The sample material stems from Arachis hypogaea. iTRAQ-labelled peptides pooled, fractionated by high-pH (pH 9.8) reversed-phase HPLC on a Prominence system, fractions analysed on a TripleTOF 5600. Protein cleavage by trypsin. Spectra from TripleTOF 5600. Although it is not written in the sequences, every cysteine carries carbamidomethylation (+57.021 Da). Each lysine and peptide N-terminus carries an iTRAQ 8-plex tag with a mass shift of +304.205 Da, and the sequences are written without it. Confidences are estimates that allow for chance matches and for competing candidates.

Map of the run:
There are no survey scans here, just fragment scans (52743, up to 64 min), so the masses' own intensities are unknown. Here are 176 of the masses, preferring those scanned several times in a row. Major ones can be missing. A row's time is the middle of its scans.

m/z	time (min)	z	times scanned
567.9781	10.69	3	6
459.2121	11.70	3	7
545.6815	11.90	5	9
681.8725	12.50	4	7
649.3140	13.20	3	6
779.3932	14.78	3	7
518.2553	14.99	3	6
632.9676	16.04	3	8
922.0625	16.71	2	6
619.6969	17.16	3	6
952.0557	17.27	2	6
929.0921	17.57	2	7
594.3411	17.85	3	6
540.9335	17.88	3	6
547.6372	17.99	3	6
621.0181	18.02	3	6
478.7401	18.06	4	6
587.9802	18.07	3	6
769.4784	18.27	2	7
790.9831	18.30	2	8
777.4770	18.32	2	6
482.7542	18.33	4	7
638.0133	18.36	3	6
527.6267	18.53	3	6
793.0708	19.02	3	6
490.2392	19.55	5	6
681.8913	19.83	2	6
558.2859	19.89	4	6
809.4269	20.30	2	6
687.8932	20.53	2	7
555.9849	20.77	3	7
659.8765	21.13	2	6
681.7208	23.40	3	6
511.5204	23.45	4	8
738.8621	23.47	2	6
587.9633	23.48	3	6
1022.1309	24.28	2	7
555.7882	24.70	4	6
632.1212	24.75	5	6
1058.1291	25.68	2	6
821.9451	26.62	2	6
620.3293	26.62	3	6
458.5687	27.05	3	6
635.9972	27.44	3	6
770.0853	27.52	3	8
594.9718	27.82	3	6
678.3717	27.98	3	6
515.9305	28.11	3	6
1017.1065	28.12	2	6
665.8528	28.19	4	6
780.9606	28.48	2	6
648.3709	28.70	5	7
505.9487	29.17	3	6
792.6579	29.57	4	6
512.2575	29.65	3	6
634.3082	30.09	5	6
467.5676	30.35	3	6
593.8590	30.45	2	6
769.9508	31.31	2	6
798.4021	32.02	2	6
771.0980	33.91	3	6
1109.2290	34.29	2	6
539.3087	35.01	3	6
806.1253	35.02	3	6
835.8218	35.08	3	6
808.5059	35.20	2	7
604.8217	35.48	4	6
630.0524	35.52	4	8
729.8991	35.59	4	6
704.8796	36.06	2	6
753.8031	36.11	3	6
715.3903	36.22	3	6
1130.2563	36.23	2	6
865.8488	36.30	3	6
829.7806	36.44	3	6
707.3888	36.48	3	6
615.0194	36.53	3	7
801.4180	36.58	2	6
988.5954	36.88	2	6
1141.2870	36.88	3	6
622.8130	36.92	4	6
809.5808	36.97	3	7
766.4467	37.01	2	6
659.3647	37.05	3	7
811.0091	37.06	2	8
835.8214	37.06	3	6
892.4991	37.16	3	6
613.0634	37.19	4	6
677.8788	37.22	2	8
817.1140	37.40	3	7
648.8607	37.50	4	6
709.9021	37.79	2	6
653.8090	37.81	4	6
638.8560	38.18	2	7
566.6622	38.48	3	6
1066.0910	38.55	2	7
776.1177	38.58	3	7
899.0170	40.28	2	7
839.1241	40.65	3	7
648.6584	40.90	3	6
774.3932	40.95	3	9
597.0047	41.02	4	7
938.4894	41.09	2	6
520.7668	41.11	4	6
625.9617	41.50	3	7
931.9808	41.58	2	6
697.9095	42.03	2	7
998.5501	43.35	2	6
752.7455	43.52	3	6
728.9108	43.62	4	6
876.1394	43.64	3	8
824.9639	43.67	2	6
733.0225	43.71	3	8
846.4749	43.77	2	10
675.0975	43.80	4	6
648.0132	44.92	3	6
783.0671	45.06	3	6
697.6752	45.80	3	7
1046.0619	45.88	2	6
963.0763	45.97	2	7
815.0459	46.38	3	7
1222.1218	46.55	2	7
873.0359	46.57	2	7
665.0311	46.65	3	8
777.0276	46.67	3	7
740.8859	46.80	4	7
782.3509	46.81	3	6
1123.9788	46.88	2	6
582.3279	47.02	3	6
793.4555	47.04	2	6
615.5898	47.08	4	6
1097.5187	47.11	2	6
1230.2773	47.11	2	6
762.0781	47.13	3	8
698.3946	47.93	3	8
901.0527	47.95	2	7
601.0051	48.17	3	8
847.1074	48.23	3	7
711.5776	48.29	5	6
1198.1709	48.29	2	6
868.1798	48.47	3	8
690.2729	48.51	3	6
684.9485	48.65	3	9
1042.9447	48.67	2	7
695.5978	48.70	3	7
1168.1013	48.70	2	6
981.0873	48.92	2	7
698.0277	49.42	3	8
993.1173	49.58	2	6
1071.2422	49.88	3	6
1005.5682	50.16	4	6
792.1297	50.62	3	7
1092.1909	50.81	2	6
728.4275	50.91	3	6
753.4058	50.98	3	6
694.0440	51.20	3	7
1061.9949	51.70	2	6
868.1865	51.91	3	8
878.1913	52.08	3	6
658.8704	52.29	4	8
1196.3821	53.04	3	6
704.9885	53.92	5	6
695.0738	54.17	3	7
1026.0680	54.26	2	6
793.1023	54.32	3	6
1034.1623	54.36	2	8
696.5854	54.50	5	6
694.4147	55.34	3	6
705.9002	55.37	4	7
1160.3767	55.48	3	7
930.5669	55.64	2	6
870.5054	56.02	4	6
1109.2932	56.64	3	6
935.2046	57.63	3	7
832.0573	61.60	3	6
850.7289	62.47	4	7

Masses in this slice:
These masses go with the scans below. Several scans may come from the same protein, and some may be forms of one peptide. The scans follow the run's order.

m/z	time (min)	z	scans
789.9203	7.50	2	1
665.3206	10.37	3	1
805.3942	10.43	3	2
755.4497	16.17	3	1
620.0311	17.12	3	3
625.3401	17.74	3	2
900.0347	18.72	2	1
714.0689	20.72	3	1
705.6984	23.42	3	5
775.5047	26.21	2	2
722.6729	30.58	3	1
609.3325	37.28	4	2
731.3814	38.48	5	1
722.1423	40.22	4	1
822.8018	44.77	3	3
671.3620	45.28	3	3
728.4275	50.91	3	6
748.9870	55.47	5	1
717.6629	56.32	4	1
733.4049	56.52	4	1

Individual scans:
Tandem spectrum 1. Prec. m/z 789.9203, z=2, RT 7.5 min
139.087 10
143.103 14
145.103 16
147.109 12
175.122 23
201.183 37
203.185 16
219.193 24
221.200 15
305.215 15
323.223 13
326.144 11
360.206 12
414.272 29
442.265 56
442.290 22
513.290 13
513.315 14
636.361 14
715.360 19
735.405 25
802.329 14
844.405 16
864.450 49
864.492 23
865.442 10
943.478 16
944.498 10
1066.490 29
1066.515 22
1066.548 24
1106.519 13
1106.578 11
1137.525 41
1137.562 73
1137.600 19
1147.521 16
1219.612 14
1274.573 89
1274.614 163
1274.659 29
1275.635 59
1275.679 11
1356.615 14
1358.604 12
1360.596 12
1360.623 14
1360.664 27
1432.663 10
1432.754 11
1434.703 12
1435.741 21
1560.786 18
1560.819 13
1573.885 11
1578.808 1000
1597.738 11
Assigned peaks:
175.122,y_1
360.206,y_3
735.405,y_6
864.450,y_7
1066.515,y_9
1137.562,y_10
442.265,b_1
513.315,b_2
715.360,b_4
844.405,b_5
943.478,b_6
1219.612,b_8
414.272,a_1
1578.808,prec
Best match: HASDEVYLGQR [high]
Source protein: Lipoxygenase (Ahy_A09g045487, A0A445BMH5)

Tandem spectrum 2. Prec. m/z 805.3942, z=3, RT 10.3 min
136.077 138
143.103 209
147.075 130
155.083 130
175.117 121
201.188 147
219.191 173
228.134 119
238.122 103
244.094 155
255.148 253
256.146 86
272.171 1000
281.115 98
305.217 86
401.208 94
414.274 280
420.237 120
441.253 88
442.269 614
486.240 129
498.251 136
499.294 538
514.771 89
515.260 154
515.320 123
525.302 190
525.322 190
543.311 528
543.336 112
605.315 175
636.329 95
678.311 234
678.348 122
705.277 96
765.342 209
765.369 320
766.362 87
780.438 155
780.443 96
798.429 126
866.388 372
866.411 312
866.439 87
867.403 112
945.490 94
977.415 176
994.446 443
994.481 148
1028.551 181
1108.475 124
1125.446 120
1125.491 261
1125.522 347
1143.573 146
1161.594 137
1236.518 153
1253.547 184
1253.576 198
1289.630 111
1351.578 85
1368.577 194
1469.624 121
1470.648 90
Assigned peaks:
175.117,y_1
272.171,y_2
401.208,y_3
515.260,y_4
678.311,y_5
765.342,y_6
866.411,y_7
994.446,y_8
1125.491,y_9
1368.577,y_11
1469.624,y_12
442.269,b_1
543.311,b_2
798.429,b_5
945.490,b_6
1289.630,b_9
255.148,y_2-17
977.415,y_8-17
1108.475,y_9-17
1236.518,y_10-18
1351.578,y_11-17
525.302,b_2-18
780.438,b_5-18
1028.551,b_7-18
514.771,b_7-18(2+)
1143.573,b_8-17
636.329,b_9-18(2+)
766.362,b_11-17(2+)
414.274,a_1
515.320,a_2
136.077,imm. Y
Best match: HTPGTFTNEMQTSYNEPR [high]
Source protein: Small ribosomal subunit protein uS2 (Ahy_A02g009213, A0A445EGC9) (or a close relative)

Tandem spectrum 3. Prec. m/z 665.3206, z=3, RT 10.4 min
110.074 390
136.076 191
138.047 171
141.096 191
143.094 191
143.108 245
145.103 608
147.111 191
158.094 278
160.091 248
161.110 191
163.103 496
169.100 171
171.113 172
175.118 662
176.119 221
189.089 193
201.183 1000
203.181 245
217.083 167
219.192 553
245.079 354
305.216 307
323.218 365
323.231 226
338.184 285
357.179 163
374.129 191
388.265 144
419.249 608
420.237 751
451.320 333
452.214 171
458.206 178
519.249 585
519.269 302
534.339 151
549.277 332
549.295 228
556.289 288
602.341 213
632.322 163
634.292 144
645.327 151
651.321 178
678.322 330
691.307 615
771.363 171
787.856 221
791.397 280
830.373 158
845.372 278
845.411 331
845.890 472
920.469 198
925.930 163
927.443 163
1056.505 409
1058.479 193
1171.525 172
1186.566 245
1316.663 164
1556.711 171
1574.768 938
Assigned peaks:
175.118,y_1
519.249,y_5
691.307,y_7
1316.663,y_12
1574.768,y_14
420.237,b_1
549.277,b_2
678.322,b_3
791.397,b_4
920.469,b_5
158.094,y_1-17
830.373,y_8-17
1056.505,y_10-18
1186.566,y_11-17
1556.711,y_14-18
Best match: N(deam)EELENLRGDGTGER [high]
Source protein: Lipoxygenase (Ahy_A09g045487, A0A445BMH5)

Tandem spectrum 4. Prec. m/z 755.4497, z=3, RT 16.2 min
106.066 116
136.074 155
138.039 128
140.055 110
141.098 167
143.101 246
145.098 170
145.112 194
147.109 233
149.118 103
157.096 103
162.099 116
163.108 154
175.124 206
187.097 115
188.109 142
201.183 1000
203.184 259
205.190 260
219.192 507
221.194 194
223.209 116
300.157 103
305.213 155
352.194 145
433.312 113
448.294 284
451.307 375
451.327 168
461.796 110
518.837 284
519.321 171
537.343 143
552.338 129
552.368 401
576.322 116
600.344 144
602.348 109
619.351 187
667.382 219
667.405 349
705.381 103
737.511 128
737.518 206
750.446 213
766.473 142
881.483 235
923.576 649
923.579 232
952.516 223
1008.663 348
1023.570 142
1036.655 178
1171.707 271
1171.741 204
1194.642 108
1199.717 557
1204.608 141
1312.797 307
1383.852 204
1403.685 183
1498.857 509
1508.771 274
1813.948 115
Assigned peaks:
451.327,y_1
552.368,y_2
667.382,y_3
766.473,y_4
881.483,y_5
952.516,y_6
737.511,b_1
923.576,b_3
1036.655,b_4
518.837,b_4(2+)
1199.717,b_5
1312.797,b_6
1383.852,b_7
1498.857,b_8
1008.663,a_4
300.157,int(GEI)
136.074,imm. Y
305.213,cleaved tag
Best match: KGEIYLADVN(deam)TK [high]
Source protein: Mitochondrial outer membrane protein porin (Ahy_A03g010952, A0A445DP69)

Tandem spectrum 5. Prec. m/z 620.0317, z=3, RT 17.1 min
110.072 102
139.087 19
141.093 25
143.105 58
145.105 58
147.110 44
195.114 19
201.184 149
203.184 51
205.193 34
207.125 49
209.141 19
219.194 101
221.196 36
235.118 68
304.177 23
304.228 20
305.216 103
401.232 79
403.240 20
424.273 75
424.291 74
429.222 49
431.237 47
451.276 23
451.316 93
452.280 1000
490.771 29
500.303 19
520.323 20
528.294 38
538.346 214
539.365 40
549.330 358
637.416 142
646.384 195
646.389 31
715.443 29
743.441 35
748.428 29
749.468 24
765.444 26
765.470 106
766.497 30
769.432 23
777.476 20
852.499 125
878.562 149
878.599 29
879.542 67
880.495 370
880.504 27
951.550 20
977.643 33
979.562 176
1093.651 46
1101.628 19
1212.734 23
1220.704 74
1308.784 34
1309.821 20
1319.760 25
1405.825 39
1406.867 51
Assigned peaks:
451.316,y_1
538.346,y_2
637.416,y_3
765.470,y_4
878.562,y_5
977.643,y_6
1308.784,y_9
1405.825,y_10
452.280,b_1
549.330,b_2
646.389,b_3
743.441,b_4
880.495,b_5
979.562,b_6
1220.704,b_8
1319.760,b_9
424.291,a_1
715.443,a_4
852.499,a_5
195.114,int(PP)
207.125,int(PH-28)
235.118,int(PH)
429.222,int(PPPH)
431.237,int(PPHV)
528.294,int(PPPHV)
110.072,imm. H
Best match: FPPPHVIQVSK isolated at M+1 [fairly high]
Source protein: Lipoxygenase (Ahy_A09g045487, A0A445BMH5)

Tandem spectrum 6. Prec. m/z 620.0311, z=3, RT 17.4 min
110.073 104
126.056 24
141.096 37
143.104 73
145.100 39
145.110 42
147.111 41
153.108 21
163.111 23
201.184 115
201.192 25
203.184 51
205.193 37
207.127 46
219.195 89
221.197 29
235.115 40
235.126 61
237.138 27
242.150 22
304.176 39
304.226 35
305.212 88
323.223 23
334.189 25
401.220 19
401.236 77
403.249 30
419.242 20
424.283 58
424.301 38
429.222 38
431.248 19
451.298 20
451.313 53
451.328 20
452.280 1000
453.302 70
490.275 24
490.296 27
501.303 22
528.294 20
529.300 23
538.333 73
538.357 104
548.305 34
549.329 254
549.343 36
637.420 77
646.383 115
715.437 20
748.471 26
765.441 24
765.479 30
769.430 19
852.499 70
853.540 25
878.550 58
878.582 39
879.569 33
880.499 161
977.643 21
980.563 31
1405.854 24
Assigned peaks:
451.313,y_1
538.357,y_2
637.420,y_3
765.479,y_4
878.550,y_5
977.643,y_6
1405.854,y_10
452.280,b_1
549.329,b_2
646.383,b_3
880.499,b_5
490.296,b_6(2+)
424.283,a_1
852.499,a_5
242.150,int(IQ)
334.189,int(PHV)
429.222,int(PPPH)
528.294,int(PPPHV)
110.073,imm. H
305.212,cleaved tag
529.300,int(PPPHV)+i
Best match: FPPPHVIQVSK isolated at M+1 [fairly high]
Source protein: Lipoxygenase (Ahy_A09g045487, A0A445BMH5)

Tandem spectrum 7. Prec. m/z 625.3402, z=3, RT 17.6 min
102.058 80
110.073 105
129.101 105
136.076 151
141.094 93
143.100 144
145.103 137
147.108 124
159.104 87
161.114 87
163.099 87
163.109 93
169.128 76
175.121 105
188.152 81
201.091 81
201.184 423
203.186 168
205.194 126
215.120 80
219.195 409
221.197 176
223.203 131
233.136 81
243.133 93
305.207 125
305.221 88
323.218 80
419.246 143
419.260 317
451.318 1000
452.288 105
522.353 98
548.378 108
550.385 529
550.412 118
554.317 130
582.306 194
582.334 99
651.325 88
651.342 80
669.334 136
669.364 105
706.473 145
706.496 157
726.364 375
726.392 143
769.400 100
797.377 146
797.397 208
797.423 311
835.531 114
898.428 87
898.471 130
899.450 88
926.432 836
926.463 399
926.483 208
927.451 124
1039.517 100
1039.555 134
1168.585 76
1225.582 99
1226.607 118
Assigned peaks:
451.318,y_1
550.385,y_2
706.473,y_4
835.531,y_5
419.260,b_1
669.364,b_3
726.364,b_4
797.397,b_5
926.463,b_6
1039.517,b_7
1168.585,b_8
1225.582,b_9
651.342,b_3-18
554.317,a_2
136.076,imm. Y
Best match: NYSGAELEGVVK [high]
Source protein: Vesicle-fusing ATPase (Ahy_B03g063224, A0A444ZWR3)

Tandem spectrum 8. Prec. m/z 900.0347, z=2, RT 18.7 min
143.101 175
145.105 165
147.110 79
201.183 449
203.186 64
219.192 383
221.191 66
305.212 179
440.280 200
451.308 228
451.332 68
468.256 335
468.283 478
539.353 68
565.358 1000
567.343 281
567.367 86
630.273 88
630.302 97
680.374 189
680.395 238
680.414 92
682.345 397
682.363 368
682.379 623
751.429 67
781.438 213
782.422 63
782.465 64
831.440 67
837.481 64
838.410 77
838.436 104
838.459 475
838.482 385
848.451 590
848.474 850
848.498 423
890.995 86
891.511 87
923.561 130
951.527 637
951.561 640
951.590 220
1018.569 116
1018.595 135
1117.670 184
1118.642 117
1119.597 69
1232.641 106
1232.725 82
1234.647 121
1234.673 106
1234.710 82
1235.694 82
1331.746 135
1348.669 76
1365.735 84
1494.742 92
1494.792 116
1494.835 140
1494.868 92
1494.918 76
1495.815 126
Assigned peaks:
565.358,y_2
468.283,b_1
567.343,b_2
682.379,b_3
781.438,b_4
838.459,b_5
951.561,b_6
440.280,a_1
539.353,a_2
890.995,prec-17(2+)
305.212,cleaved tag
Best match: YVN(deam)VGIPANNK isolated at M+1 [low]; YVNVGIPAN(deam)NK isolated at M+1 [very low]
Source protein: a variant or close relative of Small ribosomal subunit protein uS2 (Ahy_A02g009213, A0A445EGC9)

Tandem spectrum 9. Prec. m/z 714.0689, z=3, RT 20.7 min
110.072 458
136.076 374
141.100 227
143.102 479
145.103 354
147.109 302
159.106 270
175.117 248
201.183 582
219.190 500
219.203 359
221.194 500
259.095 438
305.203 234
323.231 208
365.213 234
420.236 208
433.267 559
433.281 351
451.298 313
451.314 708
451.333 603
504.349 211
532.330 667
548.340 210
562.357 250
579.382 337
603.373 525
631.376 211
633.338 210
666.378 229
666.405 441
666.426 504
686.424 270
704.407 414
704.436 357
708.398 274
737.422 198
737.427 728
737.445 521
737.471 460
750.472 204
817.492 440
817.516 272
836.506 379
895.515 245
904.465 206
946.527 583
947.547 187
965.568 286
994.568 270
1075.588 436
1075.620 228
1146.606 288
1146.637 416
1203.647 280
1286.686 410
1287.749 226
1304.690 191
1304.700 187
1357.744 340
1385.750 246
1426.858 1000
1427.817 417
Assigned peaks:
451.314,y_1
579.382,y_2
666.405,y_3
737.445,y_4
836.506,y_5
994.568,y_7
433.267,b_1
532.330,b_2
603.373,b_3
704.436,b_4
817.516,b_5
1075.588,b_7
1146.637,b_8
1203.647,b_9
1304.700,b_10
562.357,y_2-17
686.424,b_4-18
1286.686,b_10-18
1385.750,b_11-18
504.349,a_2
708.398,prec-17(3+)
Best match: QVATLEEAGTVASQK [high]
Source protein: 3-oxoacyl-[acyl-carrier-protein] reductase (Ahy_A10g050549, A0A445B9N4)

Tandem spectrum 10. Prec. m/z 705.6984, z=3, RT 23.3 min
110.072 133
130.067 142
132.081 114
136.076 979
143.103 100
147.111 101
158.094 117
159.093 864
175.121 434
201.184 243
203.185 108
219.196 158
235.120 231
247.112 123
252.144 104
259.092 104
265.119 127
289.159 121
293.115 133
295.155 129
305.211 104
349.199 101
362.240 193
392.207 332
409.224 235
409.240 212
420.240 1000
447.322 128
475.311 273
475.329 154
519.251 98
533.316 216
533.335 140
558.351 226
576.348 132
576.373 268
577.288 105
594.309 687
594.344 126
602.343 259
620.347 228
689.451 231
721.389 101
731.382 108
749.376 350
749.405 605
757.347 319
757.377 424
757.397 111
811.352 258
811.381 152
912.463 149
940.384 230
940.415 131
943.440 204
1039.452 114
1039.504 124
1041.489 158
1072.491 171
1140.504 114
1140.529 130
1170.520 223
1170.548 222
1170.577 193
Assigned peaks:
175.121,y_1
289.159,y_2
519.251,y_4
811.352,y_6
940.415,y_7
1039.452,y_8
1140.529,y_9
362.240,b_1
475.311,b_2
576.373,b_3
689.451,b_4
158.094,y_1-17
558.351,b_3-18
447.322,a_2
136.076,imm. Y
305.211,cleaved tag
Best match: GITINTATVEYETENR [high]
Source protein: Elongation factor Tu (Ahy_B03g068713, A0A445AB33)
Likely co-fragmented peptide: DISEYEEWYGQPHR, charge 3, m/z 705.00; its peaks: y_5 594.309, y_6 757.377, b_5 912.463, y_8 1072.491, b_7 1170.548

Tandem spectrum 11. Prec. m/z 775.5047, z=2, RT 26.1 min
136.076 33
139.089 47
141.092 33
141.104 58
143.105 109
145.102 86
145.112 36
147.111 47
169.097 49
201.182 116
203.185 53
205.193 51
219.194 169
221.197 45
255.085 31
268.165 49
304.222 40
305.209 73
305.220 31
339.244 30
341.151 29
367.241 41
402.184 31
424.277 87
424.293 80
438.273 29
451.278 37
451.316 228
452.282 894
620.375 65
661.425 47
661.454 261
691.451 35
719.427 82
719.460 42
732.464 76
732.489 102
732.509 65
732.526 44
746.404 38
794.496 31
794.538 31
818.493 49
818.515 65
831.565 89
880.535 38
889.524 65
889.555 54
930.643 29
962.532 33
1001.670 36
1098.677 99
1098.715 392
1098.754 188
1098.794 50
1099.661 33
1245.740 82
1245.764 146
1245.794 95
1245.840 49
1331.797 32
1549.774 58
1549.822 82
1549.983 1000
Assigned peaks:
451.316,y_1
661.454,y_3
732.489,y_4
831.565,y_5
930.643,y_6
1001.670,y_7
1098.715,y_8
452.282,b_1
620.375,b_3
719.427,b_4
818.515,b_5
889.555,b_6
1099.661,b_8
424.293,a_1
268.165,int(PAV)
438.273,int(PAVVA)
Best match: FPAVVAPIK [high]
Source protein: glycine--tRNA ligase (Ahy_B01g051710, A0A445AMK7)

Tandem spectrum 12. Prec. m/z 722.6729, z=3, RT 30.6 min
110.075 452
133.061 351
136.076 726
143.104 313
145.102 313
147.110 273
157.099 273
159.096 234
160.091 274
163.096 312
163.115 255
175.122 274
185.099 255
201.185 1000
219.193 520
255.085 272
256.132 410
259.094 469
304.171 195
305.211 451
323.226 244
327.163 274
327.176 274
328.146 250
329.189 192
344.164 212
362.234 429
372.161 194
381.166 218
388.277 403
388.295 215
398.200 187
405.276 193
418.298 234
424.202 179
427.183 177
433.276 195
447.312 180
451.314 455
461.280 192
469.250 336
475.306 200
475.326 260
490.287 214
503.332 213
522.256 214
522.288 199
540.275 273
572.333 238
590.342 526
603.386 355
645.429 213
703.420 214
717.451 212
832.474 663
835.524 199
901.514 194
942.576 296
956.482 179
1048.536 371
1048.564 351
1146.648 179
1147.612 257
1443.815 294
Assigned peaks:
133.061,y_1
590.342,b_3
703.420,b_4
832.474,b_5
1048.536,b_7
1147.612,b_8
572.333,b_3-18
475.326,a_2
305.211,cleaved tag
Best match: PTSLESEVLDNNEDADN [fairly high]
Source protein: 1,4-alpha-glucan-branching enzyme 1, chloroplastic/amyloplastic (Ahy_A08g037742, A0A445BRM6)

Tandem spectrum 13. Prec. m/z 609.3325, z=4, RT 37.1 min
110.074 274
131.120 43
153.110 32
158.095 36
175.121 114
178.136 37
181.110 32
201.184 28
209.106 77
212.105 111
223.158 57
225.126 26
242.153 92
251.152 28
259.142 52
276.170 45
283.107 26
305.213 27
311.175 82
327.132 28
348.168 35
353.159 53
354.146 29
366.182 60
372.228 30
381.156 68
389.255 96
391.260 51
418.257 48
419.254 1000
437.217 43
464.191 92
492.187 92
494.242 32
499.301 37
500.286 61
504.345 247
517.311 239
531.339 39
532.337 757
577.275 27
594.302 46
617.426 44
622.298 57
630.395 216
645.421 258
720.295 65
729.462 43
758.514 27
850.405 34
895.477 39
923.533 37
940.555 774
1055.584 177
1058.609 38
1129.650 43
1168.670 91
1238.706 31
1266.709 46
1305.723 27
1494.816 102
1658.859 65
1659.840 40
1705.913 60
Assigned peaks:
175.121,y_1
276.170,y_2
389.255,y_3
517.311,y_4
630.395,y_5
729.462,y_6
940.555,y_8
1055.584,y_9
1168.670,y_10
1305.723,y_11
895.477,y_16(2+)
419.254,b_1
532.337,b_2
645.421,b_3
758.514,b_4
1058.609,b_7
1129.650,b_8
1266.709,b_9
1494.816,b_11
1705.913,b_13
158.095,y_1-17
259.142,y_2-17
372.228,y_3-17
499.301,y_4-18
500.286,y_4-17
923.533,y_8-17
1658.859,y_15-18
1659.840,y_15-17
391.260,a_1
504.345,a_2
617.426,a_3
1238.706,a_9
251.152,int(HI)
327.132,int(DPN)
110.074,imm. H
305.213,cleaved tag
Best match: NLILQGDAHIDPNVLQLTR [high]
Source protein: Lectin (Ahy_B09g098987, A0A444XSL0)

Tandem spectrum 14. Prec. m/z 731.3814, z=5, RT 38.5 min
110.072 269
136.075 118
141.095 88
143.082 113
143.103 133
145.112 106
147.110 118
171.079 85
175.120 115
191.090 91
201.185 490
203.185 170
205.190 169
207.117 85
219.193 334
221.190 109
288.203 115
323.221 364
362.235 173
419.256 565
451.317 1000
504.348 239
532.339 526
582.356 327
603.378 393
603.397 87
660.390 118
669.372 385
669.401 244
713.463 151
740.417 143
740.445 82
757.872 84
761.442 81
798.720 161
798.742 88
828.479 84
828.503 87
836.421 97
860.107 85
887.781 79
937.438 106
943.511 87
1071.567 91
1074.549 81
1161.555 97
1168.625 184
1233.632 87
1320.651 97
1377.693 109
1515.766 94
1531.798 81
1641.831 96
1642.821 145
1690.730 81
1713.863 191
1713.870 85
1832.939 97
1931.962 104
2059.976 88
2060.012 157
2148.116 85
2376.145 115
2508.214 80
Assigned peaks:
175.120,y_1
288.203,y_2
713.463,y_6
828.503,y_7
943.511,y_8
1071.567,y_9
1168.625,y_10
419.256,b_1
532.339,b_2
1377.693,b_9
757.872,b_10(2+)
1642.821,b_11
1713.863,b_12
1931.962,b_14
2060.012,b_15
504.348,a_2
110.072,imm. H
136.075,imm. Y
Best match: NLGYQDRPEHQAFAQLLQAPQDDAQIIIR [high]
Source protein: Protein transport protein SEC23 (Ahy_B03g061792, A0A444ZRY2)

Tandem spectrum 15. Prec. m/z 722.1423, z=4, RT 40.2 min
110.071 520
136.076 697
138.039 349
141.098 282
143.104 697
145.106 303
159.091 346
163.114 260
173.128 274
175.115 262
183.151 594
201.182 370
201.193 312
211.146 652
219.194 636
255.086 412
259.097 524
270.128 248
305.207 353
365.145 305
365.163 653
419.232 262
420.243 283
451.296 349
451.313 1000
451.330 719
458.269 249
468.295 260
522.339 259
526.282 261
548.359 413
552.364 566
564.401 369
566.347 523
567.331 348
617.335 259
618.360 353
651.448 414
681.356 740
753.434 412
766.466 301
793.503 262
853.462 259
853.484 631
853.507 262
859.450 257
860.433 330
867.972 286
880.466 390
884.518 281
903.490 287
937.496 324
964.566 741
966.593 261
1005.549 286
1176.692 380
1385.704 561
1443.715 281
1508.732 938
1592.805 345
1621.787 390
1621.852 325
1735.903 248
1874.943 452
Assigned peaks:
451.313,y_1
566.347,y_2
937.496,b_6
1508.732,b_11
1621.852,b_12
867.972,b_13(2+)
903.490,b_14(2+)
567.331,y_8-18(2+)
859.450,b_13-17(2+)
1874.943,b_15-18
110.071,imm. H
136.076,imm. Y
Best match: YNAGLNFTHADLIASLTVNDK [fairly high]
Source protein: Mitochondrial outer membrane protein porin (Ahy_A03g010952, A0A445DP69)

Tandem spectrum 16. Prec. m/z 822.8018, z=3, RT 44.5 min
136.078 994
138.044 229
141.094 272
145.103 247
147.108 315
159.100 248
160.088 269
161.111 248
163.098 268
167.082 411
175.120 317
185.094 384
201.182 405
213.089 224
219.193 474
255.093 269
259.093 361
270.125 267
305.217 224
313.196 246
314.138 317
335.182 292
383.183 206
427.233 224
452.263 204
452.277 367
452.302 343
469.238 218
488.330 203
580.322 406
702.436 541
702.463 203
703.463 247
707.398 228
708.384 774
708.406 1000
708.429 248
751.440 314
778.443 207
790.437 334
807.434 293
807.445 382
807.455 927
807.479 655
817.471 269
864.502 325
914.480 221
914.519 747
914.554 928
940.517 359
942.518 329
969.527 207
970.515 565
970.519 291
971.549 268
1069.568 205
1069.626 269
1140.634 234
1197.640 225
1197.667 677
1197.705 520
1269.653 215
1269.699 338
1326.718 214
Assigned peaks:
175.120,y_1
702.463,y_6
817.471,y_7
914.519,y_8
1197.667,y_11
1326.718,y_12
452.277,b_1
708.406,b_3
807.455,b_4
970.519,b_5
1140.634,b_7
1269.699,b_8
790.437,b_4-17
136.078,imm. Y
Best match: FQQVYVAEPSVPDTISILR [high]
Source protein: Chaperone protein ClpB1 (Ahy_A01g000191, A0A445EJN5)

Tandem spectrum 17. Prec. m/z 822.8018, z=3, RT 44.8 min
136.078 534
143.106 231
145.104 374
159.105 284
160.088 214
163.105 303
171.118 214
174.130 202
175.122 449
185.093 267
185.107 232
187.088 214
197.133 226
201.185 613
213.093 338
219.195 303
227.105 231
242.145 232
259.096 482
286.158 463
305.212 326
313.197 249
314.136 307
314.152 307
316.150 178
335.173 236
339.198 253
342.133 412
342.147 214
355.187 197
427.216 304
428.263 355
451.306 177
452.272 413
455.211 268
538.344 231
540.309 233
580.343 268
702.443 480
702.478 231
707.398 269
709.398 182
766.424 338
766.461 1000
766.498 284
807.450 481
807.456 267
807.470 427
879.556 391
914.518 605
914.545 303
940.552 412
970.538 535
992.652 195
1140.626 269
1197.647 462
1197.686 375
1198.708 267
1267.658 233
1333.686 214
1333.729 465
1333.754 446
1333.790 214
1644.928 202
The same precursor as scan 16 and at about the same time. Recurring here: that scan's b_4, b_5, b_7, y_1, y_8 and y_11.
Assigned peaks:
175.122,y_1
702.443,y_6
914.518,y_8
1197.686,y_11
580.343,b_2
807.470,b_4
970.538,b_5
1140.626,b_7
136.078,imm. Y
305.212,cleaved tag
Best match: FQQVYVAEPSVPDTISILR [fairly high]
Source protein: Chaperone protein ClpB1 (Ahy_A01g000191, A0A445EJN5)

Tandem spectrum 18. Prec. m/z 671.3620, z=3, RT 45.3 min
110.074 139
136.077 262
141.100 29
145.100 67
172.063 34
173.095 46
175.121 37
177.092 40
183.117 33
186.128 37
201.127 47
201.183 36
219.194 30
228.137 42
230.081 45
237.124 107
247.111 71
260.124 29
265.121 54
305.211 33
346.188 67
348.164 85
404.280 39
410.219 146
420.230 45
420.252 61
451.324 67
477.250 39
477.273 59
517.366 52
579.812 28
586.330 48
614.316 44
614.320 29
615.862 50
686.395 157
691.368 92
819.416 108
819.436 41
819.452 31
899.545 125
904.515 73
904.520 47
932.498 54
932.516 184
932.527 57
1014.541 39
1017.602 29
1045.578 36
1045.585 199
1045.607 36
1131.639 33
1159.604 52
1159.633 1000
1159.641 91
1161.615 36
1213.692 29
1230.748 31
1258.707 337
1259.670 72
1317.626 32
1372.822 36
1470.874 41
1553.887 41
Assigned peaks:
691.368,b_3
346.188,b_3(2+)
819.436,b_4
410.219,b_4(2+)
932.516,b_5
1045.585,b_6
1159.641,b_7
1258.707,b_8
686.395,b_9(2+)
1470.874,b_10
260.124,y_3-18
1553.887,b_11-18
904.520,a_5
1017.602,a_6
1131.639,a_7
477.273,int(LVTY)
136.077,imm. Y
305.211,cleaved tag
Best match: RDDQILNVLVTYTAS [high]
Source protein: Lectin (Ahy_B09g098987, A0A444XSL0)

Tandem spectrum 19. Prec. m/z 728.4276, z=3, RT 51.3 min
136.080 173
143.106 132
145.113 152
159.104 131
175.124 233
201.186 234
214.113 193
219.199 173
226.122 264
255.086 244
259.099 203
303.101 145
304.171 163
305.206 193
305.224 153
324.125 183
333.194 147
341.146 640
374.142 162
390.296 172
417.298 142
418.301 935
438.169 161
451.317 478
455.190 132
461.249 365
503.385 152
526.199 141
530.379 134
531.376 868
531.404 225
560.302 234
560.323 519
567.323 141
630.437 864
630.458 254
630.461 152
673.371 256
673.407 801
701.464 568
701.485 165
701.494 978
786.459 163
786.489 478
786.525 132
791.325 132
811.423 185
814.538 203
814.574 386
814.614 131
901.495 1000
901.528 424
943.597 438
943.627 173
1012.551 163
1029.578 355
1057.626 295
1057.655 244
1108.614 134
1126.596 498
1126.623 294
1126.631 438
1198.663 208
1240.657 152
Assigned peaks:
333.194,y_3
461.249,y_4
560.323,y_5
673.407,y_6
786.489,y_7
901.495,y_8
1029.578,y_9
1126.623,y_10
1240.657,y_11
418.301,b_1
531.376,b_2
630.458,b_3
701.485,b_4
814.574,b_5
943.627,b_6
1057.655,b_7
1012.551,y_9-17
1108.614,y_10-18
390.296,a_1
503.385,a_2
341.146,int(ENP)
455.190,int(NPQD)
Best match: IIVAIENPQDIIVQSAR [high]
Source protein: Small ribosomal subunit protein uS2 (Ahy_A02g009213, A0A445EGC9)

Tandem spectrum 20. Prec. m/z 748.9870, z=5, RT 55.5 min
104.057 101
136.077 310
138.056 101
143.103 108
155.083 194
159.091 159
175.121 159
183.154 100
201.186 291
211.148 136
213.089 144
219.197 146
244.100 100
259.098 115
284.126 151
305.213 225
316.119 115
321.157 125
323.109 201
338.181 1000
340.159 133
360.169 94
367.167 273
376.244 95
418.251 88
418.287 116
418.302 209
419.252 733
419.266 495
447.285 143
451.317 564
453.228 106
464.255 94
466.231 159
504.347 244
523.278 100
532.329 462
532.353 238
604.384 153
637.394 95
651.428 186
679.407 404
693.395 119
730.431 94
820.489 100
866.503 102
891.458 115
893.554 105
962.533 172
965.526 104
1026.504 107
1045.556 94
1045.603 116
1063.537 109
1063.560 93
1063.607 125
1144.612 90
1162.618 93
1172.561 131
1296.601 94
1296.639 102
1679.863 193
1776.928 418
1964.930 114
Assigned peaks:
175.121,y_1
338.181,y_2
1296.639,y_12
1679.863,y_16
1964.930,y_19
1026.504,y_20(2+)
419.252,b_1
532.329,b_2
679.407,b_3
962.533,b_6
1063.560,b_7
1776.928,b_14
321.157,y_2-17
1045.556,b_7-18
1144.612,b_8-18
504.347,a_2
136.077,imm. Y
305.213,cleaved tag
Best match: NIFPDATVIAEDVSGMPGLGRPVSEGGIGFDYR [fairly high]
Source protein: 1,4-alpha-glucan-branching enzyme 1, chloroplastic/amyloplastic (Ahy_A08g037742, A0A445BRM6)

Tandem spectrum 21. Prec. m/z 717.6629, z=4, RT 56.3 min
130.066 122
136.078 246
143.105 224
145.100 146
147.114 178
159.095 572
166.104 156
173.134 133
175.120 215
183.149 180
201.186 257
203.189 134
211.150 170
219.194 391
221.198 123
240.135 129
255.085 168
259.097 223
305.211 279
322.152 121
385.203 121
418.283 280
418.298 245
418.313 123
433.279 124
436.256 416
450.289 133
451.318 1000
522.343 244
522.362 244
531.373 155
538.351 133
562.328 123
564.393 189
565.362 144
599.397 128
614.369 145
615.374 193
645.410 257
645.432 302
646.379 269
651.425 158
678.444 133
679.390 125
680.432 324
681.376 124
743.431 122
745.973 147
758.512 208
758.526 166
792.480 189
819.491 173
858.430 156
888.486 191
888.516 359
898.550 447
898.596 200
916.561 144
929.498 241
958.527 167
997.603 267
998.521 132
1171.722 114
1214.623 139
Assigned peaks:
451.318,y_1
522.362,y_2
680.432,y_4
958.527,y_6
1214.623,y_9
418.298,b_1
531.373,b_2
645.432,b_3
758.512,b_4
916.561,b_6
1171.722,b_9
898.550,b_6-18
136.078,imm. Y
305.211,cleaved tag
Best match: IINIASVVGLVGNVGQAN(deam)YSAAK [medium]; IINIASVVGLVGNVGQ(deam)ANYSAAK [very low]; IINIASVVGLVGNVGQANYSAAK isolated at M+1 [very low]; IINIASVVGLVGN(deam)VGQANYSAAK [very low]
Source protein: 3-oxoacyl-[acyl-carrier-protein] reductase (Ahy_A10g050549, A0A445B9N4)

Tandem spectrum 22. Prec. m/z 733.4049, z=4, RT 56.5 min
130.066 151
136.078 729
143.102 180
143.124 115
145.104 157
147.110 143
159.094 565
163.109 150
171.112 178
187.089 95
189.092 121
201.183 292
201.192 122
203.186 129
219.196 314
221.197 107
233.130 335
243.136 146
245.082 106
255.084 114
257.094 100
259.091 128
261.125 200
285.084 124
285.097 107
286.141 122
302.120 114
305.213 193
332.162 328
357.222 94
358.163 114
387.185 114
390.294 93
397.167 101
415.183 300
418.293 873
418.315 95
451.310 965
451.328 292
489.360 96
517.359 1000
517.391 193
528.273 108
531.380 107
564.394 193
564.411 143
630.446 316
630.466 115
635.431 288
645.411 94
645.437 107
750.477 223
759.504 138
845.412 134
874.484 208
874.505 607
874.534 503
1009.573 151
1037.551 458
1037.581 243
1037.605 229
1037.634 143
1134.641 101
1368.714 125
Assigned peaks:
451.310,y_1
564.394,y_2
635.431,y_3
750.477,y_4
418.293,b_1
517.359,b_2
630.446,b_3
759.504,b_4
874.505,b_5
1037.581,b_6
1134.641,b_7
1368.714,b_9
390.294,a_1
489.360,a_2
1009.573,a_6
171.112,int(AV)
136.078,imm. Y
159.094,imm. W
Best match: LVIEDYPYAVDGLEIWDAIK [high]
Source protein: Lipoxygenase (Ahy_A09g045487, A0A445BMH5)

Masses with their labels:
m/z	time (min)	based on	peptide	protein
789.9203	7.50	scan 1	HASDEVYLGQR	Lipoxygenase (A0A445BMH5)
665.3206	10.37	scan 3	N(deam)EELENLRGDGTGER	Lipoxygenase (A0A445BMH5)
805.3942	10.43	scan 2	HTPGTFTNEMQTSYNEPR	Small ribosomal subunit protein uS2 (A0A445EGC9) (or a close relative)
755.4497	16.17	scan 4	KGEIYLADVN(deam)TK	Mitochondrial outer membrane protein porin (A0A445DP69)
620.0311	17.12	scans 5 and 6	FPPPHVIQVSK isolated at M+1	Lipoxygenase (A0A445BMH5)
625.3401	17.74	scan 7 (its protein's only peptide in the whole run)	NYSGAELEGVVK	Vesicle-fusing ATPase (A0A444ZWR3) (rests on one peptide)
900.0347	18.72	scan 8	YVN(deam)VGIPANNK isolated at M+1 (uncertain)	a variant or close relative of Small ribosomal subunit protein uS2 (A0A445EGC9)
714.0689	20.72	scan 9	QVATLEEAGTVASQK	3-oxoacyl-[acyl-carrier-protein] reductase (A0A445B9N4)
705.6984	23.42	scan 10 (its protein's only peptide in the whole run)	GITINTATVEYETENR	Elongation factor Tu (A0A445AB33) (rests on one peptide)
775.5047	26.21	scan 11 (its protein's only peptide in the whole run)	FPAVVAPIK	glycine--tRNA ligase (A0A445AMK7) (rests on one peptide)
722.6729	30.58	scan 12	PTSLESEVLDNNEDADN	1,4-alpha-glucan-branching enzyme 1, chloroplastic/amyloplastic (A0A445BRM6)
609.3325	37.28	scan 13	NLILQGDAHIDPNVLQLTR	Lectin (A0A444XSL0)
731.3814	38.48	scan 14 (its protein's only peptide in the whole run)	NLGYQDRPEHQAFAQLLQAPQDDAQIIIR	Protein transport protein SEC23 (A0A444ZRY2) (rests on one peptide)
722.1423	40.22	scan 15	YNAGLNFTHADLIASLTVNDK	Mitochondrial outer membrane protein porin (A0A445DP69)
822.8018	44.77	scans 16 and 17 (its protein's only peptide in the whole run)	FQQVYVAEPSVPDTISILR	Chaperone protein ClpB1 (A0A445EJN5) (rests on one peptide)
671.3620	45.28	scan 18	RDDQILNVLVTYTAS	Lectin (A0A444XSL0)
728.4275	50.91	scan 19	IIVAIENPQDIIVQSAR	Small ribosomal subunit protein uS2 (A0A445EGC9)
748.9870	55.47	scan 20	NIFPDATVIAEDVSGMPGLGRPVSEGGIGFDYR	1,4-alpha-glucan-branching enzyme 1, chloroplastic/amyloplastic (A0A445BRM6)
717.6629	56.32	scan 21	IINIASVVGLVGNVGQAN(deam)YSAAK (modification uncertain)	3-oxoacyl-[acyl-carrier-protein] reductase (A0A445B9N4)
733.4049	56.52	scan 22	LVIEDYPYAVDGLEIWDAIK	Lipoxygenase (A0A445BMH5)

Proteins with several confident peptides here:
- Scans 1, 3, 5, 6 and 22: 4 peptides of Lipoxygenase (Ahy_A09g045487, A0A445BMH5). These scans cover residues 193-207, 354-364, 632-651 and 786-796 of its 867 residues.
- Scans 2, 8 and 19: 3 peptides of Small ribosomal subunit protein uS2 (Ahy_A02g009213, A0A445EGC9) or of its close relatives.
- Scans 4 and 15: 2 peptides of Mitochondrial outer membrane protein porin (Ahy_A03g010952, A0A445DP69). These scans cover residues 107-118 and 217-237 of its 335 residues.
- Scans 9 and 21: 2 peptides of 3-oxoacyl-[acyl-carrier-protein] reductase (Ahy_A10g050549, A0A445B9N4). These scans cover residues 148-162 and 297-319 of its 759 residues.
- Scans 12 and 20: 2 peptides of 1,4-alpha-glucan-branching enzyme 1, chloroplastic/amyloplastic (Ahy_A08g037742, A0A445BRM6). These scans cover residues 463-495 and 840-856 of its 856 residues.
- Scans 13 and 18: 2 peptides of Lectin (Ahy_B09g098987, A0A444XSL0). These scans cover residues 38-56 and 183-197 of its 274 residues.